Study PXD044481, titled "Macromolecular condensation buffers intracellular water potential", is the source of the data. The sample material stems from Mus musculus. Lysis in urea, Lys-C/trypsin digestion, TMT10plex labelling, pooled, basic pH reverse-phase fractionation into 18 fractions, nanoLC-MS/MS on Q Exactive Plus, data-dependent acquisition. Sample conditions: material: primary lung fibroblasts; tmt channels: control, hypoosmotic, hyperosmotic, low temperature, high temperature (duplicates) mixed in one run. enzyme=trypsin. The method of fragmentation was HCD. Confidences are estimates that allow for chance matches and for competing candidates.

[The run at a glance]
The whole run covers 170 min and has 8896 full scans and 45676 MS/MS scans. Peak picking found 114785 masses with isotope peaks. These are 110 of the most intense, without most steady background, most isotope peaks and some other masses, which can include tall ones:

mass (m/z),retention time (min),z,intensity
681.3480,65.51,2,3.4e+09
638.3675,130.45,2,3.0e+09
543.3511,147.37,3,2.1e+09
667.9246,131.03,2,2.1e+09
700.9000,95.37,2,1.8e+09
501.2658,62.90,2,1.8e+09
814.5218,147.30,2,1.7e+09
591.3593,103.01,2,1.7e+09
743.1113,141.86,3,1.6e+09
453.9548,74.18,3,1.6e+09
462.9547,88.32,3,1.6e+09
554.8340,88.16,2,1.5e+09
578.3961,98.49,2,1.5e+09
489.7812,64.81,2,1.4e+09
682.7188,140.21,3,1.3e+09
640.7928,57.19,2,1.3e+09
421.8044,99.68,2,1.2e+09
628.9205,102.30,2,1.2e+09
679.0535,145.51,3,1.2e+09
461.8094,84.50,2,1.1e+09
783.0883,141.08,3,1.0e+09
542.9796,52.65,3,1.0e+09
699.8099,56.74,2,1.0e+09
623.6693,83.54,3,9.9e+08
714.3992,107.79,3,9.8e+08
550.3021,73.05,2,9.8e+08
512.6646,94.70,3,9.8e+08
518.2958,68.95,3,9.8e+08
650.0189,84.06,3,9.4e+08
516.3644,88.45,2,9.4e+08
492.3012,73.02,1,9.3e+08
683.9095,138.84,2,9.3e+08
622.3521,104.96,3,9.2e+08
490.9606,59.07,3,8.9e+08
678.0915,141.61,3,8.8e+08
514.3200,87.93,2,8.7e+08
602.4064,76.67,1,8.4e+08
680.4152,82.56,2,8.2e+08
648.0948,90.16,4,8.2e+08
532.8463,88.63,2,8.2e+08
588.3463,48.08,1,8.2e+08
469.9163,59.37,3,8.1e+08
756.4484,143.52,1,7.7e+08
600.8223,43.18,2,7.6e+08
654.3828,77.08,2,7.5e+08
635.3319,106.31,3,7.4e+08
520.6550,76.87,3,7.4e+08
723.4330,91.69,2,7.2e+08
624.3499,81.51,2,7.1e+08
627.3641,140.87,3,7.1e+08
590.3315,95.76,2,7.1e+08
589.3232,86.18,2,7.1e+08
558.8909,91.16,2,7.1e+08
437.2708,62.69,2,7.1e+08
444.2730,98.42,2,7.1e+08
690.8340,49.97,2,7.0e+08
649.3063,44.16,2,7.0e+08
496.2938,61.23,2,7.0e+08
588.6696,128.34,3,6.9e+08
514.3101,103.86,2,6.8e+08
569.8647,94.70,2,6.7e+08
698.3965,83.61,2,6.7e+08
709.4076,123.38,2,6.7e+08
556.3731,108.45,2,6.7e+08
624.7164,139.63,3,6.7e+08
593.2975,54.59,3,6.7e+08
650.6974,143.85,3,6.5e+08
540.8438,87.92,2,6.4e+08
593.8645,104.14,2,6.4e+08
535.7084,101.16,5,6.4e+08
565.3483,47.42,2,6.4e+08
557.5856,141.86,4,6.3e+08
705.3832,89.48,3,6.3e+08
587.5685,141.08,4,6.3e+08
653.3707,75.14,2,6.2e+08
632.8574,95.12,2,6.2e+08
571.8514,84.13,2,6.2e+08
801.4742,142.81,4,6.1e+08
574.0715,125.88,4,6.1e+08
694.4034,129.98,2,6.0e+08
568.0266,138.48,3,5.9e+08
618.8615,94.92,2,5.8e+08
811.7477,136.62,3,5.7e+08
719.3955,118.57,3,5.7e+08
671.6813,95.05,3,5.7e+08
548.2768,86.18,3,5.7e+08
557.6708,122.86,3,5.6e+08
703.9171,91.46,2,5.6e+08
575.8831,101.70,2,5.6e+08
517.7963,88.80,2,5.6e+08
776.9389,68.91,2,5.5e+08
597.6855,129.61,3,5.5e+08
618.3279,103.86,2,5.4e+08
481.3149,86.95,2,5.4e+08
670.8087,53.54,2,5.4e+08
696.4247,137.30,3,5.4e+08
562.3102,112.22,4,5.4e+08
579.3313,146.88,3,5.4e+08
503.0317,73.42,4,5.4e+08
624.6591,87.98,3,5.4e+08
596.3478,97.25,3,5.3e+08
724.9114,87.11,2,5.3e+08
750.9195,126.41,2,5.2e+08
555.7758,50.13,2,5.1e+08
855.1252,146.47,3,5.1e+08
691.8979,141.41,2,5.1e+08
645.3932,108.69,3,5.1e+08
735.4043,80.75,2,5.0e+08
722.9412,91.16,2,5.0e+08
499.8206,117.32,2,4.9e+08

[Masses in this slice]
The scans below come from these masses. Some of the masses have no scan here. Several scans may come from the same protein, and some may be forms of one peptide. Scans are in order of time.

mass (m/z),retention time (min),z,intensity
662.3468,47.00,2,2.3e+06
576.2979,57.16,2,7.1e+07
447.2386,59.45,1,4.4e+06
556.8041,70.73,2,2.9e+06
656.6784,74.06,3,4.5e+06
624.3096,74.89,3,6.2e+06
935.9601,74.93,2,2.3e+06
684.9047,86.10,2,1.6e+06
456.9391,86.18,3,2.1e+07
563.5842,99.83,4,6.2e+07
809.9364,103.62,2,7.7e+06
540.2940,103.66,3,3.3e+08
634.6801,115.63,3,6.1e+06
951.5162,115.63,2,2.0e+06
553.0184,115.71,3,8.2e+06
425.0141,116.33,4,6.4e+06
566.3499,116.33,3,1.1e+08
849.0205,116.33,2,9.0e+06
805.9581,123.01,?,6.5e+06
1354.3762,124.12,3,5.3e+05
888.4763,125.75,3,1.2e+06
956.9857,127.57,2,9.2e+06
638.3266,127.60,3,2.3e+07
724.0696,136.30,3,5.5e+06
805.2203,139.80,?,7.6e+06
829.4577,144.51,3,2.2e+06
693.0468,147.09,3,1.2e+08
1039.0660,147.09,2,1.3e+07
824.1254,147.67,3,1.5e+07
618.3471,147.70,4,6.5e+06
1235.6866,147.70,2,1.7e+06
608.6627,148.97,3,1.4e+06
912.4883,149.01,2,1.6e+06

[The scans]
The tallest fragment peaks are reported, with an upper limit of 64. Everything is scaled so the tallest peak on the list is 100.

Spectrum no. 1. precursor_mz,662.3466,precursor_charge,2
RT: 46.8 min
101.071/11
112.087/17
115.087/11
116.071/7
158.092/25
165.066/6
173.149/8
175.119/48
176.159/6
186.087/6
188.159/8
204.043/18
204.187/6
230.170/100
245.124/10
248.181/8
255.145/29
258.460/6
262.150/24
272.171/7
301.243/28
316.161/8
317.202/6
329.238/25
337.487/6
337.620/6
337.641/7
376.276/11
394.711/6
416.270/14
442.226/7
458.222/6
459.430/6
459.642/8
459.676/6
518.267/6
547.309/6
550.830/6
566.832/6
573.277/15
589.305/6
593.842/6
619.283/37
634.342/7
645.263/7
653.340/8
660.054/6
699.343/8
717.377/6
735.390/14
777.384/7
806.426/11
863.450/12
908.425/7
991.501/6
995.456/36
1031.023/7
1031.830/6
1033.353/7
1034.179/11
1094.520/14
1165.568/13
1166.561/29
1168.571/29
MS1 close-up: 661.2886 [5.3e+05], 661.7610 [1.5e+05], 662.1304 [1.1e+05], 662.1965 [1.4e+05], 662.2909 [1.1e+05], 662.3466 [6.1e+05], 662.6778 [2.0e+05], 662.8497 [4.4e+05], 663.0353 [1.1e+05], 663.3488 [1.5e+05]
What each peak is: 175.12 y(1), 262.15 y(2), 518.27 y(5), 589.31 y(6), 777.38 y(8), 908.43 y(9), 995.46 y(10), 329.24 b(1), 416.27 b(2), 547.31 b(3), 634.34 b(4), 735.39 b(5), 806.43 b(6), 863.45 b(7), 991.50 b(8), 158.09 y(1)-NH3, 245.12 y(2)-NH3, 316.16 y(3)-NH3, 717.38 b(5)-H2O, 301.24 a(1), 653.34 p-H2O++, 101.07 imm(Q), 112.09 imm(R-NH3), 230.17 whole tag
Candidates: {"[+229.1629]-VSMSTAGQASR": 0.99}

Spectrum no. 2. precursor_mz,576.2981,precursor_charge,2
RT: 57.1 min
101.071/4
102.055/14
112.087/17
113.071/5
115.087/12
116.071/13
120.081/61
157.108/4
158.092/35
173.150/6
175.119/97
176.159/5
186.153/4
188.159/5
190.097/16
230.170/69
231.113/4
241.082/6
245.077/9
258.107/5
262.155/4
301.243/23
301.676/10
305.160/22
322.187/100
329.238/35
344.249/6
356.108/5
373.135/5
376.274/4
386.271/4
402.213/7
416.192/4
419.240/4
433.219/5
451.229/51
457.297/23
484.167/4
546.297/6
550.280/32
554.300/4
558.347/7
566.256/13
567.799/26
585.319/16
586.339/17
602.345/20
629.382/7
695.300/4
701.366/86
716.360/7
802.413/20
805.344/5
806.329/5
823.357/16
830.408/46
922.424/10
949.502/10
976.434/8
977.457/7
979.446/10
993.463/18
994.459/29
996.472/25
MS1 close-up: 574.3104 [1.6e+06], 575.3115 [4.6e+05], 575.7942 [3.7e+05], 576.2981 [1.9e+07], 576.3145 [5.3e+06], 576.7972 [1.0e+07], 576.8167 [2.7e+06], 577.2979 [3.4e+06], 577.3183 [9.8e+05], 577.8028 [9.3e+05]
What each peak is: 175.12 y(1), 322.19 y(2), 451.23 y(3), 566.26 y(4), 695.30 y(5), 823.36 y(6), 329.24 b(1), 457.30 b(2), 586.34 b(3), 701.37 b(4), 830.41 b(5), 157.11 y(1)-H2O, 158.09 y(1)-NH3, 305.16 y(2)-NH3, 433.22 y(3)-H2O, 805.34 y(6)-H2O, 806.33 y(6)-NH3, 301.24 a(1), 558.35 a(3), 802.41 a(5), 245.08 internal-ED, 258.11 internal-QE, 373.14 internal-QED, 101.07 imm(Q), 102.06 imm(E), 112.09 imm(R-NH3), 120.08 imm(F), 230.17 whole tag
Candidates: {"[+229.1629]-VQEDEFR": 0.99}

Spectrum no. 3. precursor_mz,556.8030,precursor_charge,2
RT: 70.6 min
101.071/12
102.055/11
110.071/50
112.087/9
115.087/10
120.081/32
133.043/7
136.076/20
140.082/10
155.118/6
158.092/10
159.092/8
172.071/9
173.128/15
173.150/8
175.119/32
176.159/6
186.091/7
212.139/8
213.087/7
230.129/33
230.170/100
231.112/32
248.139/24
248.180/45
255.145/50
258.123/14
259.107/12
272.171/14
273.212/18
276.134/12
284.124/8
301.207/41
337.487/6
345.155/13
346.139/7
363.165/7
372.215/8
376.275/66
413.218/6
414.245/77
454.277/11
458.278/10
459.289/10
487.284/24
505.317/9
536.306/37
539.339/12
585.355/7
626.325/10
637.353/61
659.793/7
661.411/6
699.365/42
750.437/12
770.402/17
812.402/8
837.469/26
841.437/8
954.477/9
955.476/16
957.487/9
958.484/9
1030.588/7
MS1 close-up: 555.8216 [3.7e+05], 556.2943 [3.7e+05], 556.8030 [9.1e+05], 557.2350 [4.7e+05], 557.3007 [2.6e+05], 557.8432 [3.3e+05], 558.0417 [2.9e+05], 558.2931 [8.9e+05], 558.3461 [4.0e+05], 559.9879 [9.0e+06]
What each peak is: 175.12 y(1), 272.17 y(2), 414.25 y(4), 626.33 y(6), 812.40 y(7), 301.21 b(1), 487.28 b(2), 699.37 b(4), 770.40 b(5), 841.44 b(6), 158.09 y(1)-NH3, 255.15 y(2)-NH3, 273.21 a(1), 459.29 a(2), 284.12 internal-PDA, 112.09 imm(R-NH3), 159.09 imm(W), 230.17 whole tag
Candidates: {"[+229.1629]-AWPDAAPR": 0.99}

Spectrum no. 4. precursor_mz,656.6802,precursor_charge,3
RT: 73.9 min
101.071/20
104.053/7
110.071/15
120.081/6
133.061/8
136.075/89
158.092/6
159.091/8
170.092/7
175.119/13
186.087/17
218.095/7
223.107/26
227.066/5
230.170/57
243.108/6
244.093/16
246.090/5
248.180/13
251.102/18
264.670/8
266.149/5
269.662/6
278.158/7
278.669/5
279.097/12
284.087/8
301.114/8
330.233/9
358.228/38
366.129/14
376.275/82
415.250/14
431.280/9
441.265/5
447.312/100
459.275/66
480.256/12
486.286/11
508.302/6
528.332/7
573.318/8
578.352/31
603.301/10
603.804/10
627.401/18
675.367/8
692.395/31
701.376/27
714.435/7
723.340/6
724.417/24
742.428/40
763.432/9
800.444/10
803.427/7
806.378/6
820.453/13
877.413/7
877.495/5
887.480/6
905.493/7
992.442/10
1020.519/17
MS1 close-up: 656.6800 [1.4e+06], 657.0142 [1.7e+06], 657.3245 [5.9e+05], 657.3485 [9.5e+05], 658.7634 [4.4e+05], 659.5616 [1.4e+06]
What each peak is: 376.28 y(1), 447.31 y(2), 578.35 y(3), 692.40 y(4), 763.43 y(5), 820.45 y(6), 358.23 b(1), 459.28 b(2), 742.43 b(5), 905.49 b(6), 1020.52 b(7), 675.37 y(4)-NH3, 803.43 y(6)-NH3, 441.27 b(2)-H2O, 724.42 b(5)-H2O, 887.48 b(6)-H2O, 330.23 a(1), 431.28 a(2), 528.33 a(3), 714.44 a(5), 877.50 a(6), 158.09 internal-QG-CO, 186.09 internal-QG, 218.10 internal-NM-CO, 223.11 internal-SY-CO, 243.11 internal-GAN, 244.09 internal-DQ, 246.09 internal-NM, 251.10 internal-SY, 279.10 internal-YD, 301.11 internal-DQG, 366.13 internal-SYD, 101.07 imm(Q), 104.05 imm(M), 136.08 imm(Y), 230.17 whole tag
Candidates: {"[+229.1629]-QTPVSYDQGANMAK[+229.1629]": 0.99}

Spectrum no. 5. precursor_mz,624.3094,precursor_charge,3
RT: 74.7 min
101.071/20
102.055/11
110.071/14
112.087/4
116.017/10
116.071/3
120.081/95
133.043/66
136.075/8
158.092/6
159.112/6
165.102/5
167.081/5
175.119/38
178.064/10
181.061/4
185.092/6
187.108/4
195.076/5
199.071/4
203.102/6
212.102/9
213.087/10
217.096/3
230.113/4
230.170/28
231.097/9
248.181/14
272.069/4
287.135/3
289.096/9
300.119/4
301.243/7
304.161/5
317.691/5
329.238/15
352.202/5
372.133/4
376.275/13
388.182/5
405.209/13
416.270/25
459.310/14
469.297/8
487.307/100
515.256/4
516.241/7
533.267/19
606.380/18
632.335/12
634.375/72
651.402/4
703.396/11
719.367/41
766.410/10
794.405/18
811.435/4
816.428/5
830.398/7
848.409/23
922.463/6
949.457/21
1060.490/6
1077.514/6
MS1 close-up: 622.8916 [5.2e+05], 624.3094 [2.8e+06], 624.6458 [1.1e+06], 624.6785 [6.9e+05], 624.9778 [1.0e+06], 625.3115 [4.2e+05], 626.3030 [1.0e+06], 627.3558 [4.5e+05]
What each peak is: 175.12 y(1), 304.16 y(2), 405.21 y(3), 533.27 y(4), 632.34 y(5), 719.37 y(6), 848.41 y(7), 949.46 y(8), 1077.51 y(9), 329.24 b(1), 416.27 b(2), 487.31 b(3), 634.38 b(4), 794.41 b(5), 922.46 b(6), 158.09 y(1)-NH3, 287.14 y(2)-NH3, 388.18 y(3)-NH3, 515.26 y(4)-H2O, 516.24 y(4)-NH3, 830.40 y(7)-H2O, 1060.49 y(9)-NH3, 469.30 b(3)-H2O, 301.24 a(1), 459.31 a(3), 606.38 a(4), 766.41 a(5), 159.11 internal-SV-CO, 187.11 internal-SV, 203.10 internal-TE-CO, 212.10 internal-QT-H2O, 213.09 internal-TE-H2O, 230.11 internal-QT, 231.10 internal-TE, 289.10 internal-C[+57.0215]Q, 101.07 imm(Q), 102.06 imm(E), 112.09 imm(R-NH3), 120.08 imm(F), 133.04 imm(C(cam)), 230.17 whole tag
Candidates: {"[+229.1629]-VSAFC[+57.0215]QTESVQTER": 0.99}

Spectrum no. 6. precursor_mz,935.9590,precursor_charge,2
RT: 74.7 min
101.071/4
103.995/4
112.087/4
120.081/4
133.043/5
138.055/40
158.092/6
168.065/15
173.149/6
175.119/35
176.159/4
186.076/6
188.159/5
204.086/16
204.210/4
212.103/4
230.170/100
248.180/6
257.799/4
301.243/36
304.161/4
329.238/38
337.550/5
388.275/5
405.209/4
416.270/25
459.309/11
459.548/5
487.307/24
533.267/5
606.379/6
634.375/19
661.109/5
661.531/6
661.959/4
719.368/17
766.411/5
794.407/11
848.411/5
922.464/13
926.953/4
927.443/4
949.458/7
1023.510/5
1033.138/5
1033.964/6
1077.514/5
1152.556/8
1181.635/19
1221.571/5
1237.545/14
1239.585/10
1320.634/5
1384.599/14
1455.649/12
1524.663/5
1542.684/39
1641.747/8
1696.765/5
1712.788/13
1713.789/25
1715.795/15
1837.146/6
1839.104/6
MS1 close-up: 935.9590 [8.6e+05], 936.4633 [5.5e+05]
The same neutral mass as scan 5, in a different charge state and at about the same time. The peaks in common include scan 5's y(1), y(2), y(3), y(4), y(6), y(7), y(8) and y(9).
What each peak is: 175.12 y(1), 304.16 y(2), 405.21 y(3), 533.27 y(4), 719.37 y(6), 848.41 y(7), 949.46 y(8), 1077.51 y(9), 1237.55 y(10), 1455.65 y(12), 1542.68 y(13), 329.24 b(1), 416.27 b(2), 487.31 b(3), 634.38 b(4), 794.41 b(5), 922.46 b(6), 1023.51 b(7), 1152.56 b(8), 1239.59 b(9), 158.09 y(1)-NH3, 1524.66 y(13)-H2O, 1221.57 b(9)-H2O, 1320.63 b(10)-H2O, 301.24 a(1), 388.28 a(2), 459.31 a(3), 606.38 a(4), 766.41 a(5), 926.95 p-H2O++, 927.44 p-NH3++, 101.07 imm(Q), 112.09 imm(R-NH3), 120.08 imm(F), 133.04 imm(C(cam)), 230.17 whole tag
Candidates: {"[+229.1629]-VSAFC[+57.0215]QTESVQTER": 0.99}

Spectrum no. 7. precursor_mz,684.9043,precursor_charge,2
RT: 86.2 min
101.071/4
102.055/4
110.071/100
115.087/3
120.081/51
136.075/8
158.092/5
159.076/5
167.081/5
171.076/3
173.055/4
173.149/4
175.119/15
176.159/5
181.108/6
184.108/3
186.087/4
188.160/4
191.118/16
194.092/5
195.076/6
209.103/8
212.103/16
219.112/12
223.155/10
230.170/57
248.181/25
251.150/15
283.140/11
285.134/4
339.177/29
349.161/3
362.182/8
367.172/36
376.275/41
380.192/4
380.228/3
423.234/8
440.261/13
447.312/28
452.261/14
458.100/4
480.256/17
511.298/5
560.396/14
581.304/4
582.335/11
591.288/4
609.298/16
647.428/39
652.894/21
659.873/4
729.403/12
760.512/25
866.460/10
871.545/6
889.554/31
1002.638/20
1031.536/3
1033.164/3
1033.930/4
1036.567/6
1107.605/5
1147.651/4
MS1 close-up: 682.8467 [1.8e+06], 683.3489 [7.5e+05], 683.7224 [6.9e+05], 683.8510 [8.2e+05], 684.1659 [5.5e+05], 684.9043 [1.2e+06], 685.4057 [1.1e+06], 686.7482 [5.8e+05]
What each peak is: 376.28 y(1), 447.31 y(2), 560.40 y(3), 647.43 y(4), 760.51 y(5), 889.55 y(6), 1002.64 y(7), 159.08 b(2), 367.17 b(4), 480.26 b(5), 609.30 b(6), 871.55 y(6)-H2O, 212.10 b(3)-H2O, 349.16 b(4)-H2O, 591.29 b(6)-H2O, 339.18 a(4), 452.26 a(5), 581.30 a(6), 181.11 internal-AH-CO, 209.10 internal-AH, 223.16 internal-HL-CO, 251.15 internal-HL, 362.18 internal-HLE-H2O, 380.19 internal-HLE, 102.06 imm(E), 110.07 imm(H), 230.17 whole tag
Candidates: {"TGAHLELSLAK[+229.1629]": 0.99}

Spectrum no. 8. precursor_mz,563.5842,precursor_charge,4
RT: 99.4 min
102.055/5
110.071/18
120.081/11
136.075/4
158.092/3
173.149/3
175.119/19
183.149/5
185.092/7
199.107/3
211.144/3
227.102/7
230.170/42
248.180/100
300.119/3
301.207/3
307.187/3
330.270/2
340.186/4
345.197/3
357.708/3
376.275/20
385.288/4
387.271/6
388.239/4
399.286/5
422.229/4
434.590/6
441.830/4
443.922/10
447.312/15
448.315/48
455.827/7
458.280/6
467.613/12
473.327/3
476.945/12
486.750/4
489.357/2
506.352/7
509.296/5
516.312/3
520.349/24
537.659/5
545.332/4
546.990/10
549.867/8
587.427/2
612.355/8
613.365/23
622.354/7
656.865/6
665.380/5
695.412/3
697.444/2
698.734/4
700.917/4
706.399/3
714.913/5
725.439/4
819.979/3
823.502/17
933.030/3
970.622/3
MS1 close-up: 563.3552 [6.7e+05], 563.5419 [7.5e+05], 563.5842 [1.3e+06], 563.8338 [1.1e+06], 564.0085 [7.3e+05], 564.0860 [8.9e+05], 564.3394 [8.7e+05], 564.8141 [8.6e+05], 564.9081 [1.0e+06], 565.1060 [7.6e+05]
What each peak is: 175.12 y(1), 387.27 y(3), 516.31 y(4), 613.37 y(5), 307.19 y(5)++, 823.50 y(7), 357.71 b(4)++, 422.23 b(5)++, 486.75 b(6)++, 665.38 b(7)++, 443.92 b(7)+++, 714.91 b(8)++, 476.95 b(8)+++, 509.30 b(9)+++, 819.98 b(10)++, 546.99 b(10)+++, 933.03 b(12)++, 622.35 b(12)+++, 158.09 y(1)-NH3, 656.87 b(7)-NH3++, 706.40 b(8)-NH3++, 340.19 internal-LPE, 102.06 imm(E), 230.17 whole tag
Candidates: {"[+229.1629]-RQAEEEK[+229.1629]VPLPELVR": 0.99}

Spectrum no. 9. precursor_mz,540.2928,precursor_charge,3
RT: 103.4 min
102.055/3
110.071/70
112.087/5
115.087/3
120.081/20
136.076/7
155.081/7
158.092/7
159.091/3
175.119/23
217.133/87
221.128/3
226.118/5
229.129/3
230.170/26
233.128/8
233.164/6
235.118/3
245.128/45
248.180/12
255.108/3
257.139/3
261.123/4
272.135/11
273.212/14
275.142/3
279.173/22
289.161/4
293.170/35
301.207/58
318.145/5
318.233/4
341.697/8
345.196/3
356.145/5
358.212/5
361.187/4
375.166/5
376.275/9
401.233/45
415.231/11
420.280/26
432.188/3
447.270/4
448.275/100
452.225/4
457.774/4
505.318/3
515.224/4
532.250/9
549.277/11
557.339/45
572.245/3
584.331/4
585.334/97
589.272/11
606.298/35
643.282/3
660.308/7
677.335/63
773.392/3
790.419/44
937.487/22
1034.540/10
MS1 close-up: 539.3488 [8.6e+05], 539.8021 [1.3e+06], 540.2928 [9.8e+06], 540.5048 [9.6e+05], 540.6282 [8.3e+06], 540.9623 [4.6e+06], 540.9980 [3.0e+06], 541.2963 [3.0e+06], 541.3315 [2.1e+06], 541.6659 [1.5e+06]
What each peak is: 175.12 y(1), 289.16 y(2), 452.23 y(3), 549.28 y(4), 275.14 y(4)++, 606.30 y(5), 677.34 y(6), 790.42 y(7), 937.49 y(8), 1034.54 y(9), 301.21 b(1), 448.28 b(2), 585.33 b(3), 293.17 b(3)++, 341.70 b(4)++, 415.23 b(5)++, 584.33 b(9)++, 158.09 y(1)-NH3, 272.14 y(2)-NH3, 532.25 y(4)-NH3, 589.27 y(5)-NH3, 660.31 y(6)-NH3, 773.39 y(7)-NH3, 273.21 a(1), 420.28 a(2), 557.34 a(3), 155.08 internal-GP, 217.13 internal-PF-CO, 226.12 internal-AGP, 233.13 internal-PY-CO, 235.12 internal-HP, 245.13 internal-PF, 261.12 internal-PY, 318.15 internal-GPY, 358.21 internal-PFI, 375.17 internal-PYN, 432.19 internal-GPYN, 110.07 imm(H), 112.09 imm(R-NH3), 120.08 imm(F), 136.08 imm(Y), 230.17 whole tag
Candidates: {"[+229.1629]-AFHPFIAGPYNR": 0.99}

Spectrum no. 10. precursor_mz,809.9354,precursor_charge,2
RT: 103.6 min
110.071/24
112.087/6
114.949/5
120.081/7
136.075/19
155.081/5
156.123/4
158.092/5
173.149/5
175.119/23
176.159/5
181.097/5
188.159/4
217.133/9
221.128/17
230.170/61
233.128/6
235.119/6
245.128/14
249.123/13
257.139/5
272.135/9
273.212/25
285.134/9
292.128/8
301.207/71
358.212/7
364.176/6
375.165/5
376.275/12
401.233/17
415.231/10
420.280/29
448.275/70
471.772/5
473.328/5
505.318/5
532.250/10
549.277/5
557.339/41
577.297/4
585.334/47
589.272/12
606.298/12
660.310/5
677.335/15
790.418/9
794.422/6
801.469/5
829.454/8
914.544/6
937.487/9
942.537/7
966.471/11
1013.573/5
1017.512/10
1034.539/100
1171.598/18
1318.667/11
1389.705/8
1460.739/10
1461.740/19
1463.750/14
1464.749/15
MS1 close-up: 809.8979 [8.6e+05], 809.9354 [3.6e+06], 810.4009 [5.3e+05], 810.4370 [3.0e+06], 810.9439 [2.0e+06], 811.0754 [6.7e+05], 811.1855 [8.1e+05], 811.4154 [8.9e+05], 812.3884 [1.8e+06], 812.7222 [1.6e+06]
Same neutral mass as scan 9, at another charge and at about the same time. The peaks in common include scan 9's b(3), y(1), y(4), y(5), y(6), y(7), y(8) and y(9).
What each peak is: 175.12 y(1), 549.28 y(4), 606.30 y(5), 677.34 y(6), 790.42 y(7), 937.49 y(8), 1034.54 y(9), 1171.60 y(10), 1318.67 y(11), 301.21 b(1), 448.28 b(2), 585.33 b(3), 829.45 b(5), 942.54 b(6), 471.77 b(6)++, 1013.57 b(7), 158.09 y(1)-NH3, 272.14 y(2)-NH3, 532.25 y(4)-NH3, 589.27 y(5)-NH3, 660.31 y(6)-NH3, 1017.51 y(9)-NH3, 273.21 a(1), 420.28 a(2), 557.34 a(3), 914.54 a(6), 155.08 internal-GP, 217.13 internal-PF-CO, 235.12 internal-HP, 245.13 internal-PF, 257.14 internal-FH-CO, 285.13 internal-FH, 358.21 internal-PFI, 375.17 internal-PYN, 110.07 imm(H), 112.09 imm(R-NH3), 120.08 imm(F), 136.08 imm(Y), 230.17 whole tag
Candidates: {"[+229.1629]-AFHPFIAGPYNR": 0.99}

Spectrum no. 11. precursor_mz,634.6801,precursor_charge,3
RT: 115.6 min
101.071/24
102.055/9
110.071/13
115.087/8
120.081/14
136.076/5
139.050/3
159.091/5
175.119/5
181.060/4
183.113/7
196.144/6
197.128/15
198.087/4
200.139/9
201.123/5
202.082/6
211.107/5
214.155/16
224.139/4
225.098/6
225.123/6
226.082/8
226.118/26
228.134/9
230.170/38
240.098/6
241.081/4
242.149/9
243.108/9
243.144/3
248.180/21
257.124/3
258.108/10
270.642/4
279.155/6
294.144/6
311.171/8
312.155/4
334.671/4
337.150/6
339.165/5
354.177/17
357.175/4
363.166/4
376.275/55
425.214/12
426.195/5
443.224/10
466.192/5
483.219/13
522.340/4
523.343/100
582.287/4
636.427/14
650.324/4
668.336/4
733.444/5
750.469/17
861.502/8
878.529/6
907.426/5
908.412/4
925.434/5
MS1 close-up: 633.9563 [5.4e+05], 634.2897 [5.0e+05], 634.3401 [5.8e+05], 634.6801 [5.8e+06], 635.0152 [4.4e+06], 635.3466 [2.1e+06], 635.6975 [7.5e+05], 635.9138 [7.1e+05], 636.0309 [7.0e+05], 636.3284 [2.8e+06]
What each peak is: 376.28 y(1), 523.34 y(2), 636.43 y(3), 750.47 y(4), 878.53 y(5), 242.15 b(2), 443.22 b(4), 668.34 b(6), 925.43 b(8), 733.44 y(4)-NH3, 861.50 y(5)-NH3, 224.14 b(2)-H2O, 225.12 b(2)-NH3, 311.17 b(3)-H2O, 312.16 b(3)-NH3, 425.21 b(4)-H2O, 426.20 b(4)-NH3, 650.32 b(6)-H2O, 907.43 b(8)-H2O, 908.41 b(8)-NH3, 101.07 a(1), 214.16 a(2), 183.11 internal-LS-H2O, 200.14 internal-VQ-CO, 201.12 internal-LS, 202.08 internal-SN, 226.12 internal-PQ, 228.13 internal-VQ, 240.10 internal-QE-H2O, 243.11 internal-QN, 257.12 internal-QQ, 258.11 internal-QE, 339.17 internal-QEV-H2O, 354.18 internal-PQQ, 357.18 internal-QEV, 483.22 internal-PQQE, 582.29 internal-PQQEV, 102.06 imm(E), 120.08 imm(F), 230.17 whole tag
Candidates: {"QLSNPQQEVQNIFK[+229.1629]": 0.99}

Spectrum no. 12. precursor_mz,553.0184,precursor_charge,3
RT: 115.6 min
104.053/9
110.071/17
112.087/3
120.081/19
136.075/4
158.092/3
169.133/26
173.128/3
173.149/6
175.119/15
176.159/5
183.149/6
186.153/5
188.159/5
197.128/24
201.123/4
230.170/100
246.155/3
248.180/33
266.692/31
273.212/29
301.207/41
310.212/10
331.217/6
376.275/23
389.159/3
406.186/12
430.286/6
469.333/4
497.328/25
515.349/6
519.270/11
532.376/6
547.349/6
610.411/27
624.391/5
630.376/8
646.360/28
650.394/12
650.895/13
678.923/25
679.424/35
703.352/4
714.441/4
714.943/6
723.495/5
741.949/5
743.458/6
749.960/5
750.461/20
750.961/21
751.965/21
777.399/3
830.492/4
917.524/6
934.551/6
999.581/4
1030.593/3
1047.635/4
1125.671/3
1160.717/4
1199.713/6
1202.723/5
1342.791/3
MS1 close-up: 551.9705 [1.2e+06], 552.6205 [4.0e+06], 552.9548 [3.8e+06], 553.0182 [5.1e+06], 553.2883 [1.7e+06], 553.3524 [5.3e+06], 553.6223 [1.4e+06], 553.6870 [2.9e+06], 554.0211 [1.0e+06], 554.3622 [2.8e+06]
What each peak is: 376.28 y(1), 532.38 y(2), 266.69 y(2)++, 934.55 y(6), 1047.64 y(7), 1160.72 y(8), 678.92 y(10)++, 301.21 b(1), 497.33 b(3), 610.41 b(4), 723.50 b(5), 1125.67 b(9), 515.35 y(2)-NH3, 630.38 y(3)-NH3, 743.46 y(4)-NH3, 830.49 y(5)-NH3, 917.52 y(6)-NH3, 273.21 a(1), 469.33 a(3), 310.21 internal-PVL, 112.09 imm(R-NH3), 230.17 whole tag, 679.42 y(10)++ isotope
Candidates: {"[+229.1629]-APVLLSSLDRK[+229.1629]": 0.99}

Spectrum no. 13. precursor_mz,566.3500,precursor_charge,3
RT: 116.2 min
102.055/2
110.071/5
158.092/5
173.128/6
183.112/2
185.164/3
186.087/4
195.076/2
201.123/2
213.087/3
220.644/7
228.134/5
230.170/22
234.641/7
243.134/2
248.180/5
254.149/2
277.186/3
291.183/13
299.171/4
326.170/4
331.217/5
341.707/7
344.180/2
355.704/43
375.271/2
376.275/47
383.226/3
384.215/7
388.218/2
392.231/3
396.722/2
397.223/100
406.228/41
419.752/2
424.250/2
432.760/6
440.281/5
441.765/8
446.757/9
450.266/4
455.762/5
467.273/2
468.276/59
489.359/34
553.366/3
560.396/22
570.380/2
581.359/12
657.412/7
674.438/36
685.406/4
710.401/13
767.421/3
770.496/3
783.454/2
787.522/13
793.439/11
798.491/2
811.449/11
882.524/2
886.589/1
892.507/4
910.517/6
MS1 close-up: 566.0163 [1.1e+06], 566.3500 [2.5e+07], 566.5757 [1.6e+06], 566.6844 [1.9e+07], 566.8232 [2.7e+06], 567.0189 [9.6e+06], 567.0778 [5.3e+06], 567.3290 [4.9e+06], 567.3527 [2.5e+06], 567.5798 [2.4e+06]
What each peak is: 376.28 y(1), 489.36 y(2), 560.40 y(3), 674.44 y(4), 787.52 y(5), 886.59 y(6), 331.22 b(1), 468.28 b(2), 234.64 b(2)++, 581.36 b(3), 291.18 b(3)++, 710.40 b(4), 355.70 b(4)++, 811.45 b(5), 406.23 b(5)++, 910.52 b(6), 455.76 b(6)++, 657.41 y(4)-NH3, 770.50 y(5)-NH3, 450.27 b(2)-H2O, 793.44 b(5)-H2O, 397.22 b(5)-H2O++, 892.51 b(6)-H2O, 446.76 b(6)-H2O++, 440.28 a(2), 553.37 a(3), 783.45 a(5), 882.52 a(6), 158.09 internal-NA-CO, 173.13 internal-TV-CO, 183.11 internal-TV-H2O, 186.09 internal-NA, 201.12 internal-TV, 228.13 internal-IN, 243.13 internal-IE, 299.17 internal-INA, 326.17 internal-IET-H2O, 344.18 internal-IET, 102.06 imm(E), 110.07 imm(H), 230.17 whole tag
Candidates: {"[+229.1629]-THIETVINALK[+229.1629]": 0.99}

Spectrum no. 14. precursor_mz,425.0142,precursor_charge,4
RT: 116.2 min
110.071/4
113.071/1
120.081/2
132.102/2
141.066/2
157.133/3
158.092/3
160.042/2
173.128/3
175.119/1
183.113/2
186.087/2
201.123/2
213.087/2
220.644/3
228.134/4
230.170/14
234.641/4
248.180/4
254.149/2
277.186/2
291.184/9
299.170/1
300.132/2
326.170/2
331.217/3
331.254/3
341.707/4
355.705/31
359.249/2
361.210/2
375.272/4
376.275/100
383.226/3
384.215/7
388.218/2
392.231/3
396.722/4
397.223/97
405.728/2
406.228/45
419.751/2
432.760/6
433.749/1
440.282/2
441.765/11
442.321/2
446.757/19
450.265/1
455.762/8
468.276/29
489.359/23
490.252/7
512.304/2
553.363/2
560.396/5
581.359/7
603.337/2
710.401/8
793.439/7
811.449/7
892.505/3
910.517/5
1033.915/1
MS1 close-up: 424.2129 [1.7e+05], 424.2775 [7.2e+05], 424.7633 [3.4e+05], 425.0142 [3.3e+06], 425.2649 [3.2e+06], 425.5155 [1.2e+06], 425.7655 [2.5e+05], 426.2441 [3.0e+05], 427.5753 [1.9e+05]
Same neutral mass as scan 13, in a different charge state and at about the same time. Recurring here: that scan's b(4)++, b(5), b(5)++, b(6), b(6)++, y(1), y(2) and y(3).
What each peak is: 376.28 y(1), 489.36 y(2), 560.40 y(3), 331.22 b(1), 468.28 b(2), 234.64 b(2)++, 581.36 b(3), 291.18 b(3)++, 710.40 b(4), 355.71 b(4)++, 811.45 b(5), 406.23 b(5)++, 910.52 b(6), 455.76 b(6)++, 512.30 b(7)++, 359.25 y(1)-NH3, 450.27 b(2)-H2O, 793.44 b(5)-H2O, 397.22 b(5)-H2O++, 892.51 b(6)-H2O, 446.76 b(6)-H2O++, 440.28 a(2), 553.36 a(3), 158.09 internal-NA-CO, 173.13 internal-TV-CO, 183.11 internal-TV-H2O, 186.09 internal-NA, 201.12 internal-TV, 228.13 internal-IN, 299.17 internal-INA, 110.07 imm(H), 230.17 whole tag
Candidates: {"[+229.1629]-THIETVINALK[+229.1629]": 0.99}

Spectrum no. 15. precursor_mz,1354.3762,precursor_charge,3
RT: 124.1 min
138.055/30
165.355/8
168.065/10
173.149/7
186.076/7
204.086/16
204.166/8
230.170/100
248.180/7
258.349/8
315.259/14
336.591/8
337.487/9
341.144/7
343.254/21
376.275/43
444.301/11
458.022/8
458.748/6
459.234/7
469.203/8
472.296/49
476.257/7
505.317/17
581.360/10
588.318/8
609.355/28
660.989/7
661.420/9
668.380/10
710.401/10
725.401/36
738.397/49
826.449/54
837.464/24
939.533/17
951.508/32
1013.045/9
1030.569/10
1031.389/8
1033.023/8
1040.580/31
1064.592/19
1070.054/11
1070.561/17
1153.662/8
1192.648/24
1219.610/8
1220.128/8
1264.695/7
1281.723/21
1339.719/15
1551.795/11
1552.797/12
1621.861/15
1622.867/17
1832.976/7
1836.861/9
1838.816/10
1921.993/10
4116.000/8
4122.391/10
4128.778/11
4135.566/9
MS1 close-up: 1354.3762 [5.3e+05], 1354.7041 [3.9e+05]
What each peak is: 376.28 y(1), 505.32 y(2), 668.38 y(3), 725.40 y(4), 826.45 y(5), 939.53 y(6), 1040.58 y(7), 1153.66 y(8), 1281.72 y(9), 1621.86 y(12), 343.25 b(1), 472.30 b(2), 609.36 b(3), 738.40 b(4), 837.46 b(5), 951.51 b(6), 476.26 b(6)++, 1064.59 b(7), 1192.65 b(8), 1339.72 b(9), 1551.80 b(11), 1070.05 b(14)++, 1219.61 b(17)++, 1264.70 y(9)-NH3, 588.32 b(8)-NH3++, 315.26 a(1), 444.30 a(2), 581.36 a(3), 710.40 a(4), 341.14 internal-PQD, 469.20 internal-QPQD, 230.17 whole tag, 1070.56 b(14)++ isotope, 1552.80 b(11) isotope, 1622.87 y(12) isotope
Candidates: {"[+229.1629]-LEHEVNIQFPDK[+229.1629]DDGNQPQDQITITGYEK[+229.1629] at M+2": 0.95}

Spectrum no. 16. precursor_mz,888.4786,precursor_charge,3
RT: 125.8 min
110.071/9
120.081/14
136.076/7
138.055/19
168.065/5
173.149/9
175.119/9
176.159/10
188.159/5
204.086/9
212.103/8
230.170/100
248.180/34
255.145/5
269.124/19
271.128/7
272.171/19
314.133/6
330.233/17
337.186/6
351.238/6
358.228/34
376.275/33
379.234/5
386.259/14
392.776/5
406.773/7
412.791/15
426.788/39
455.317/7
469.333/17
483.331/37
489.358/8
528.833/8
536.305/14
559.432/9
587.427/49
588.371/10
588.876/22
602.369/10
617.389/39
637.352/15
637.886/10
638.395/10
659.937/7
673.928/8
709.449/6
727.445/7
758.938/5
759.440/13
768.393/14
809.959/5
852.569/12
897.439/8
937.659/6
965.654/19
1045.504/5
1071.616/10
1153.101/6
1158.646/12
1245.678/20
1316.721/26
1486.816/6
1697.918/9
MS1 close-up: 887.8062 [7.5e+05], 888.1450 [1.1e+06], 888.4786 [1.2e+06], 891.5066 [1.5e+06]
What each peak is: 376.28 y(1), 536.31 y(2), 637.35 y(3), 768.39 y(4), 897.44 y(5), 358.23 b(1), 406.77 b(3)++, 528.83 b(5)++, 602.37 b(6)++, 637.89 b(7)++, 758.94 b(10)++, 330.23 a(1), 120.08 imm(F), 230.17 whole tag, 759.44 b(10)++ isotope
Candidates: {"[+229.1629]-QPK[+229.1629]PFFAAGNTFEMTC[+57.0215]K[+229.1629] at M+2": 0.95}

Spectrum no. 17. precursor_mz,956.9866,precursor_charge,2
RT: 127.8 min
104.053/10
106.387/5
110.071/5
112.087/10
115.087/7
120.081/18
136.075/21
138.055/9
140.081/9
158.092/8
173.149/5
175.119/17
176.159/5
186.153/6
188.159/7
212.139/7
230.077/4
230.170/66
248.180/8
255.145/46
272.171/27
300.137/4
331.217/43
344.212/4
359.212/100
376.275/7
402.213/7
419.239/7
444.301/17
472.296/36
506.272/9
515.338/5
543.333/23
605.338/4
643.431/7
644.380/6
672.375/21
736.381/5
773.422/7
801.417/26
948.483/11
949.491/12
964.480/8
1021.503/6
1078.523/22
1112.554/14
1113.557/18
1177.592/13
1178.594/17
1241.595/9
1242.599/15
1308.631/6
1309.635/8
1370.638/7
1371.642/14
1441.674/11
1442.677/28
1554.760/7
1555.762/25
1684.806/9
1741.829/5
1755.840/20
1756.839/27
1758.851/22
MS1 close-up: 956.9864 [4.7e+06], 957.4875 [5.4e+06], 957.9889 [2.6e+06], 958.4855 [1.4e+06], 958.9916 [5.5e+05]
What each peak is: 175.12 y(1), 272.17 y(2), 419.24 y(3), 506.27 y(4), 605.34 y(5), 736.38 y(6), 949.49 y(9), 1112.55 y(10), 1241.60 y(11), 1370.64 y(12), 1441.67 y(13), 1554.76 y(14), 359.21 b(1), 472.30 b(2), 543.33 b(3), 672.38 b(4), 801.42 b(5), 964.48 b(6), 1021.50 b(7), 1078.52 b(8), 1177.59 b(9), 1308.63 b(10), 158.09 y(1)-NH3, 255.15 y(2)-NH3, 402.21 y(3)-NH3, 331.22 a(1), 444.30 a(2), 515.34 a(3), 644.38 a(4), 773.42 a(5), 104.05 imm(M), 112.09 imm(R-NH3), 120.08 imm(F), 136.08 imm(Y), 230.17 whole tag, 1113.56 y(10) isotope, 1178.59 b(9) isotope, 1309.64 b(10) isotope
Candidates: {"[+229.1629]-EIAEEYGGVMVSFPR": 0.99}

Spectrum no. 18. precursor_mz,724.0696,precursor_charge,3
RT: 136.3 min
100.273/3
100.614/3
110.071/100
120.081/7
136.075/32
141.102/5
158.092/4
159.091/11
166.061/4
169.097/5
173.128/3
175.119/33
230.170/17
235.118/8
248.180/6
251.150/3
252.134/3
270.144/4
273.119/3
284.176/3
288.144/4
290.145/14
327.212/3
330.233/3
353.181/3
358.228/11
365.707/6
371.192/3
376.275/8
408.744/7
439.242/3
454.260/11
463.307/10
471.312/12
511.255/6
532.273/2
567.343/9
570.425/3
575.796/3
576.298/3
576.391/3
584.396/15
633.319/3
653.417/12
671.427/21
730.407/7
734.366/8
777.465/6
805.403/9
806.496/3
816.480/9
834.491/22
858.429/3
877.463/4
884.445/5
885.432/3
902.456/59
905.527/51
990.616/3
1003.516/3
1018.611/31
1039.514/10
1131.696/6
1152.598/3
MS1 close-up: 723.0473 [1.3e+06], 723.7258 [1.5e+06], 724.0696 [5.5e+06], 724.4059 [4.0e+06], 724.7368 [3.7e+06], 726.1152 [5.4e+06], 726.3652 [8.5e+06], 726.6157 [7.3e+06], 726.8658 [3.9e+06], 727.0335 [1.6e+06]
What each peak is: 175.12 y(1), 290.15 y(2), 532.27 y(4), 633.32 y(5), 734.37 y(6), 805.40 y(7), 902.46 y(8), 1039.51 y(9), 1152.60 y(10), 358.23 b(1), 471.31 b(2), 584.40 b(3), 671.43 b(4), 834.49 b(5), 905.53 b(6), 1018.61 b(7), 1131.70 b(8), 158.09 y(1)-NH3, 273.12 y(2)-NH3, 884.45 y(8)-H2O, 885.43 y(8)-NH3, 511.26 y(9)-H2O++, 653.42 b(4)-H2O, 816.48 b(5)-H2O, 330.23 a(1), 806.50 a(5), 990.62 a(7), 141.10 internal-PA-CO, 169.10 internal-PA, 235.12 internal-HP, 251.15 internal-IH, 252.13 internal-PAT-H2O, 270.14 internal-PAT, 371.19 internal-PATT, 110.07 imm(H), 136.08 imm(Y), 230.17 whole tag
Candidates: {"[+229.1629]-QLLSYALIHPATTLEDR": 0.99}
Apparently also in the isolation window: [+229.1629]-SHIYFWSLEGGSLSK[+229.1629] [z=3] - 376.28 y(1), 454.26 b(2), 463.31 y(2), 567.34 b(3), 576.39 y(3), 730.41 b(4), 777.47 y(6)

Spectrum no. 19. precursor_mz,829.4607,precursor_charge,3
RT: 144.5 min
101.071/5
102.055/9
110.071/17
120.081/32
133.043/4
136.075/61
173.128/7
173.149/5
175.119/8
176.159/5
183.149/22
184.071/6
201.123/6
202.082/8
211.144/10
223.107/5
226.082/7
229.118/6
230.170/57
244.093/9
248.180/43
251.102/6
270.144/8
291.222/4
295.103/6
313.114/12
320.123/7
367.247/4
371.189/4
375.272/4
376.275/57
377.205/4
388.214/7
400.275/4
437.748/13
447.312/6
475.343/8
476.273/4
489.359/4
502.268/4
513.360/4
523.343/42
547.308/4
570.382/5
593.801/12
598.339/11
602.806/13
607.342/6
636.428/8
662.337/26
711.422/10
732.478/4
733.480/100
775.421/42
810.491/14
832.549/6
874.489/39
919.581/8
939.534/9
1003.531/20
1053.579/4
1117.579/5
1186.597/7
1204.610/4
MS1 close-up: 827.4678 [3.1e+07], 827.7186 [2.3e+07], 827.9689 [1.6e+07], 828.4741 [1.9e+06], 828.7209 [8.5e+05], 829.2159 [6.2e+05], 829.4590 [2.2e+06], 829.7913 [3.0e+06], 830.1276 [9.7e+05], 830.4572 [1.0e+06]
What each peak is: 376.28 y(1), 523.34 y(2), 636.43 y(3), 733.48 y(4), 367.25 y(4)++, 832.55 y(5), 919.58 y(6), 377.21 b(1), 476.27 b(2), 547.31 b(3), 662.34 b(4), 775.42 b(5), 874.49 b(6), 1003.53 b(7), 1117.58 b(8), 1204.61 b(9), 598.34 b(4)-CH4SO, 711.42 b(5)-CH4SO, 810.49 b(6)-CH4SO, 939.53 b(7)-CH4SO, 1053.58 b(8)-CH4SO, 1186.60 b(9)-H2O, 173.13 internal-SI-CO, 183.15 internal-PI-CO, 184.07 internal-NS-H2O, 201.12 internal-SI, 202.08 internal-NS, 211.14 internal-PI, 223.11 internal-SY-CO, 226.08 internal-EN-H2O, 229.12 internal-DL, 244.09 internal-EN, 251.10 internal-SY, 102.06 imm(E), 120.08 imm(F), 136.08 imm(Y), 230.17 whole tag
Candidates: {"[+229.1629]-M[+15.9949]VADLVENSYSISVPIFK[+229.1629]": 0.99}

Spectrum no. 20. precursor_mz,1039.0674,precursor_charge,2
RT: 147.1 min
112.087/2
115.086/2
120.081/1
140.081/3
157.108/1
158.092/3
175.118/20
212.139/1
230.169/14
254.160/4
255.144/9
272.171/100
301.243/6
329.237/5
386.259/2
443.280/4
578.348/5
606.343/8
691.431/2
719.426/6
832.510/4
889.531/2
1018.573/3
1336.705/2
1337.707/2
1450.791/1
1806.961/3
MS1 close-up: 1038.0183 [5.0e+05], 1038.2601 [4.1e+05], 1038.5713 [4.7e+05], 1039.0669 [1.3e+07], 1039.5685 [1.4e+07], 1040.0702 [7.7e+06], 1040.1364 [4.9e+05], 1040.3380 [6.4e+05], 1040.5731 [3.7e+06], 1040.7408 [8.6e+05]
What each peak is: 175.12 y(1), 272.17 y(2), 329.24 b(1), 386.26 b(2), 443.28 b(3), 606.34 b(4), 719.43 b(5), 832.51 b(6), 889.53 b(7), 1018.57 b(8), 1336.71 b(11), 157.11 y(1)-H2O, 158.09 y(1)-NH3, 254.16 y(2)-H2O, 255.14 y(2)-NH3, 301.24 a(1), 578.35 a(4), 691.43 a(5), 112.09 imm(R-NH3), 120.08 imm(F), 230.17 whole tag, 1337.71 b(11) isotope
Candidates: {"[+229.1629]-VGGYILGEFGNLIAGDPR": 0.99}

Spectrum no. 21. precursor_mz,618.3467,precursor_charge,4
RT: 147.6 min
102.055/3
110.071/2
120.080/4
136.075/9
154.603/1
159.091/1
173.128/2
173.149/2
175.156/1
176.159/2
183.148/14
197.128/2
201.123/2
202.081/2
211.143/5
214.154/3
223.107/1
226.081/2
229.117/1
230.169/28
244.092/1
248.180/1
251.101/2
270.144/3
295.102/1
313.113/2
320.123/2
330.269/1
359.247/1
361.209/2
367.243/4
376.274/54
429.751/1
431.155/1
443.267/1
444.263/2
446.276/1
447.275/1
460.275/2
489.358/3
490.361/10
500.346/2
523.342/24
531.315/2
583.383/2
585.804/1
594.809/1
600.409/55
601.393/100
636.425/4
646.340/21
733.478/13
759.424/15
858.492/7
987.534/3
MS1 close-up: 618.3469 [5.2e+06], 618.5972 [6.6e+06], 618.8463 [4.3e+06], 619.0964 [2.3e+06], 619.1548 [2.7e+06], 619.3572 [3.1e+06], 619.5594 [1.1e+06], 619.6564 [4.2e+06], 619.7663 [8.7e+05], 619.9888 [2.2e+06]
Against scan 19, the neutral mass is about 16.00 Da lighter. Shared peaks include scan 19's y(1), y(2), y(3), y(4) and y(4)++. Moved by the same mass: scan 19's b(1) to 361.21, b(2) to 460.28, b(3) to 531.32, b(4) to 646.34, b(5) to 759.42.
What each peak is: 376.27 y(1), 523.34 y(2), 636.43 y(3), 733.48 y(4), 367.24 y(4)++, 361.21 b(1), 460.28 b(2), 531.32 b(3), 646.34 b(4), 759.42 b(5), 858.49 b(6), 987.53 b(7), 359.25 y(1)-NH3, 102.06 imm(E), 120.08 imm(F), 136.08 imm(Y), 230.17 whole tag
Candidates: {"[+229.1629]-MVADLVENSYSISVPIFK[+229.1629]": 0.99}

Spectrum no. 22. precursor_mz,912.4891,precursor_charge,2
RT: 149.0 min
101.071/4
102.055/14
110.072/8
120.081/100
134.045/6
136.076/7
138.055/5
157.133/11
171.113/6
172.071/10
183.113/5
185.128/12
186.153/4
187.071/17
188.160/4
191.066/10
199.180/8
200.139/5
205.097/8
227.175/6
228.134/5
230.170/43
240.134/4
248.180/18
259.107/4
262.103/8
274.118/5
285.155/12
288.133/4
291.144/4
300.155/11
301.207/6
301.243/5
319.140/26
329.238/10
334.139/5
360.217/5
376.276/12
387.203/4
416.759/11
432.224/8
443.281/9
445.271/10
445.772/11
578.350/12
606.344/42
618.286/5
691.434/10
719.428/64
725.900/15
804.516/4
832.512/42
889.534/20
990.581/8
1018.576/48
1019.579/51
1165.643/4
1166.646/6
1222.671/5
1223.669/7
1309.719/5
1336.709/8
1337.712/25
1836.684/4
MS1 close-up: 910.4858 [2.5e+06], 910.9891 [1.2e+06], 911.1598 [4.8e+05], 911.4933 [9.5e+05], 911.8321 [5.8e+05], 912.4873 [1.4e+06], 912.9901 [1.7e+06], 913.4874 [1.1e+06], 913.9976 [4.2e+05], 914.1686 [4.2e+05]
Relative to scan 20, this peptide measures about 253.16 Da lighter. The peaks in common include scan 20's b(1), b(3), b(4), b(5), b(6), b(7), b(8) and b(11).
What each peak is: 134.05 y(1), 191.07 y(2), 262.10 y(3), 329.24 b(1), 443.28 b(3), 606.34 b(4), 719.43 b(5), 832.51 b(6), 889.53 b(7), 1018.58 b(8), 1165.64 b(9), 1222.67 b(10), 1336.71 b(11), 301.24 a(1), 578.35 a(4), 691.43 a(5), 804.52 a(6), 990.58 a(8), 157.13 internal-IA-CO, 171.11 internal-LG, 172.07 internal-GN, 185.13 internal-IA, 187.07 internal-GE, 199.18 internal-IL-CO, 200.14 internal-NL-CO, 205.10 internal-FG, 227.18 internal-IL, 228.13 internal-NL, 285.16 internal-GNL, 300.16 internal-LGE, 319.14 internal-FGN, 334.14 internal-GEF, 432.22 internal-FGNL, 102.06 imm(E), 120.08 imm(F), 136.08 imm(Y), 230.17 whole tag, 1019.58 b(8) isotope
Candidates: {"[+229.1629]-VGGYILGEFGNLIAGD": 0.99}

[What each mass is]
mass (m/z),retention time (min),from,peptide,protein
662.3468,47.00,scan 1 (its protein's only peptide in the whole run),[+229.1629]-VSMSTAGQASR,Sh3rf1 (rests on one peptide)
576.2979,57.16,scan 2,[+229.1629]-VQEDEFR,Ptgfrn
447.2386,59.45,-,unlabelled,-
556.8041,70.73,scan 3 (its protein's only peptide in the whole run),[+229.1629]-AWPDAAPR,Dipk1b (rests on one peptide)
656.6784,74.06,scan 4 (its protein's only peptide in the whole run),[+229.1629]-QTPVSYDQGANMAK[+229.1629],Rnd3 (rests on one peptide)
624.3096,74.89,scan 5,[+229.1629]-VSAFC[+57.0215]QTESVQTER,Cttnbp2nl
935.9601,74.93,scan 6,[+229.1629]-VSAFC[+57.0215]QTESVQTER,Cttnbp2nl
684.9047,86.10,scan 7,TGAHLELSLAK[+229.1629],Hdlbp
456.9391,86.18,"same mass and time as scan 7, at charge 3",TGAHLELSLAK[+229.1629],Hdlbp
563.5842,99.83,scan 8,[+229.1629]-RQAEEEK[+229.1629]VPLPELVR,Usp5
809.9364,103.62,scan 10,[+229.1629]-AFHPFIAGPYNR,Hdlbp
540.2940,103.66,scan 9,[+229.1629]-AFHPFIAGPYNR,Hdlbp
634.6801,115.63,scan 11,QLSNPQQEVQNIFK[+229.1629],Ap2a2
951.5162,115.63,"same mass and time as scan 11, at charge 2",QLSNPQQEVQNIFK[+229.1629],Ap2a2
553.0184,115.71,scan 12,[+229.1629]-APVLLSSLDRK[+229.1629],Ptgfrn
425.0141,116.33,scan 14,[+229.1629]-THIETVINALK[+229.1629],Ap2a2
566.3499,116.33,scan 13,[+229.1629]-THIETVINALK[+229.1629],Ap2a2
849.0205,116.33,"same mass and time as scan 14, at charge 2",[+229.1629]-THIETVINALK[+229.1629],Ap2a2
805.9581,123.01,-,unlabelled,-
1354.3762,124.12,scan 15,[+229.1629]-LEHEVNIQFPDK[+229.1629]DDGNQPQDQITITGYEK[+229.1629] at M+2,Hdlbp
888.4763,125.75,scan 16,[+229.1629]-QPK[+229.1629]PFFAAGNTFEMTC[+57.0215]K[+229.1629] at M+2,Ptgfrn
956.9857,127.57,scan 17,[+229.1629]-EIAEEYGGVMVSFPR,Hdlbp
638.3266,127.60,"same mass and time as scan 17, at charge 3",[+229.1629]-EIAEEYGGVMVSFPR,Hdlbp
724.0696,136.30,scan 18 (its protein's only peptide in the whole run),[+229.1629]-QLLSYALIHPATTLEDR,Samd4b (rests on one peptide)
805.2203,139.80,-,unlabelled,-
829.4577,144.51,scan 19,[+229.1629]-M[+15.9949]VADLVENSYSISVPIFK[+229.1629],Hdlbp
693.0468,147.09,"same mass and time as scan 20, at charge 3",[+229.1629]-VGGYILGEFGNLIAGDPR,Ap2a2 (or a close relative)
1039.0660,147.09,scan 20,[+229.1629]-VGGYILGEFGNLIAGDPR,Ap2a2 (or a close relative)
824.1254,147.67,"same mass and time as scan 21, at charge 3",[+229.1629]-MVADLVENSYSISVPIFK[+229.1629],Hdlbp
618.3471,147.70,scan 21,[+229.1629]-MVADLVENSYSISVPIFK[+229.1629],Hdlbp
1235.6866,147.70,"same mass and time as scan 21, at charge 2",[+229.1629]-MVADLVENSYSISVPIFK[+229.1629],Hdlbp
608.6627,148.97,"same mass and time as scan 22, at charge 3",[+229.1629]-VGGYILGEFGNLIAGD,Ap2a2 (or a close relative)
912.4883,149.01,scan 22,[+229.1629]-VGGYILGEFGNLIAGD,Ap2a2 (or a close relative)

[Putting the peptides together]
- Scans 2, 12 and 16: 3 peptides of Prostaglandin F2 receptor negative regulator (Ptgfrn, Q9WV91). These scans cover residues 556-572, 633-639 and 742-752 of its 879 residues.
- Scans 7, 9, 10, 15, 17, 19 and 21: 5 peptides of Vigilin (Hdlbp, Q8VDJ3). These scans cover residues 111-121, 232-243, 573-590, 825-839 and 1080-1108 of its 1268 residues.
- Scans 11, 13, 14, 20 and 22: 4 peptides of AP-2 complex subunit alpha-2 (Ap2a2, P17427). These scans cover residues 367-377, 498-515 and 842-855 of its 938 residues. 2 of the peptides could also come from a close relative.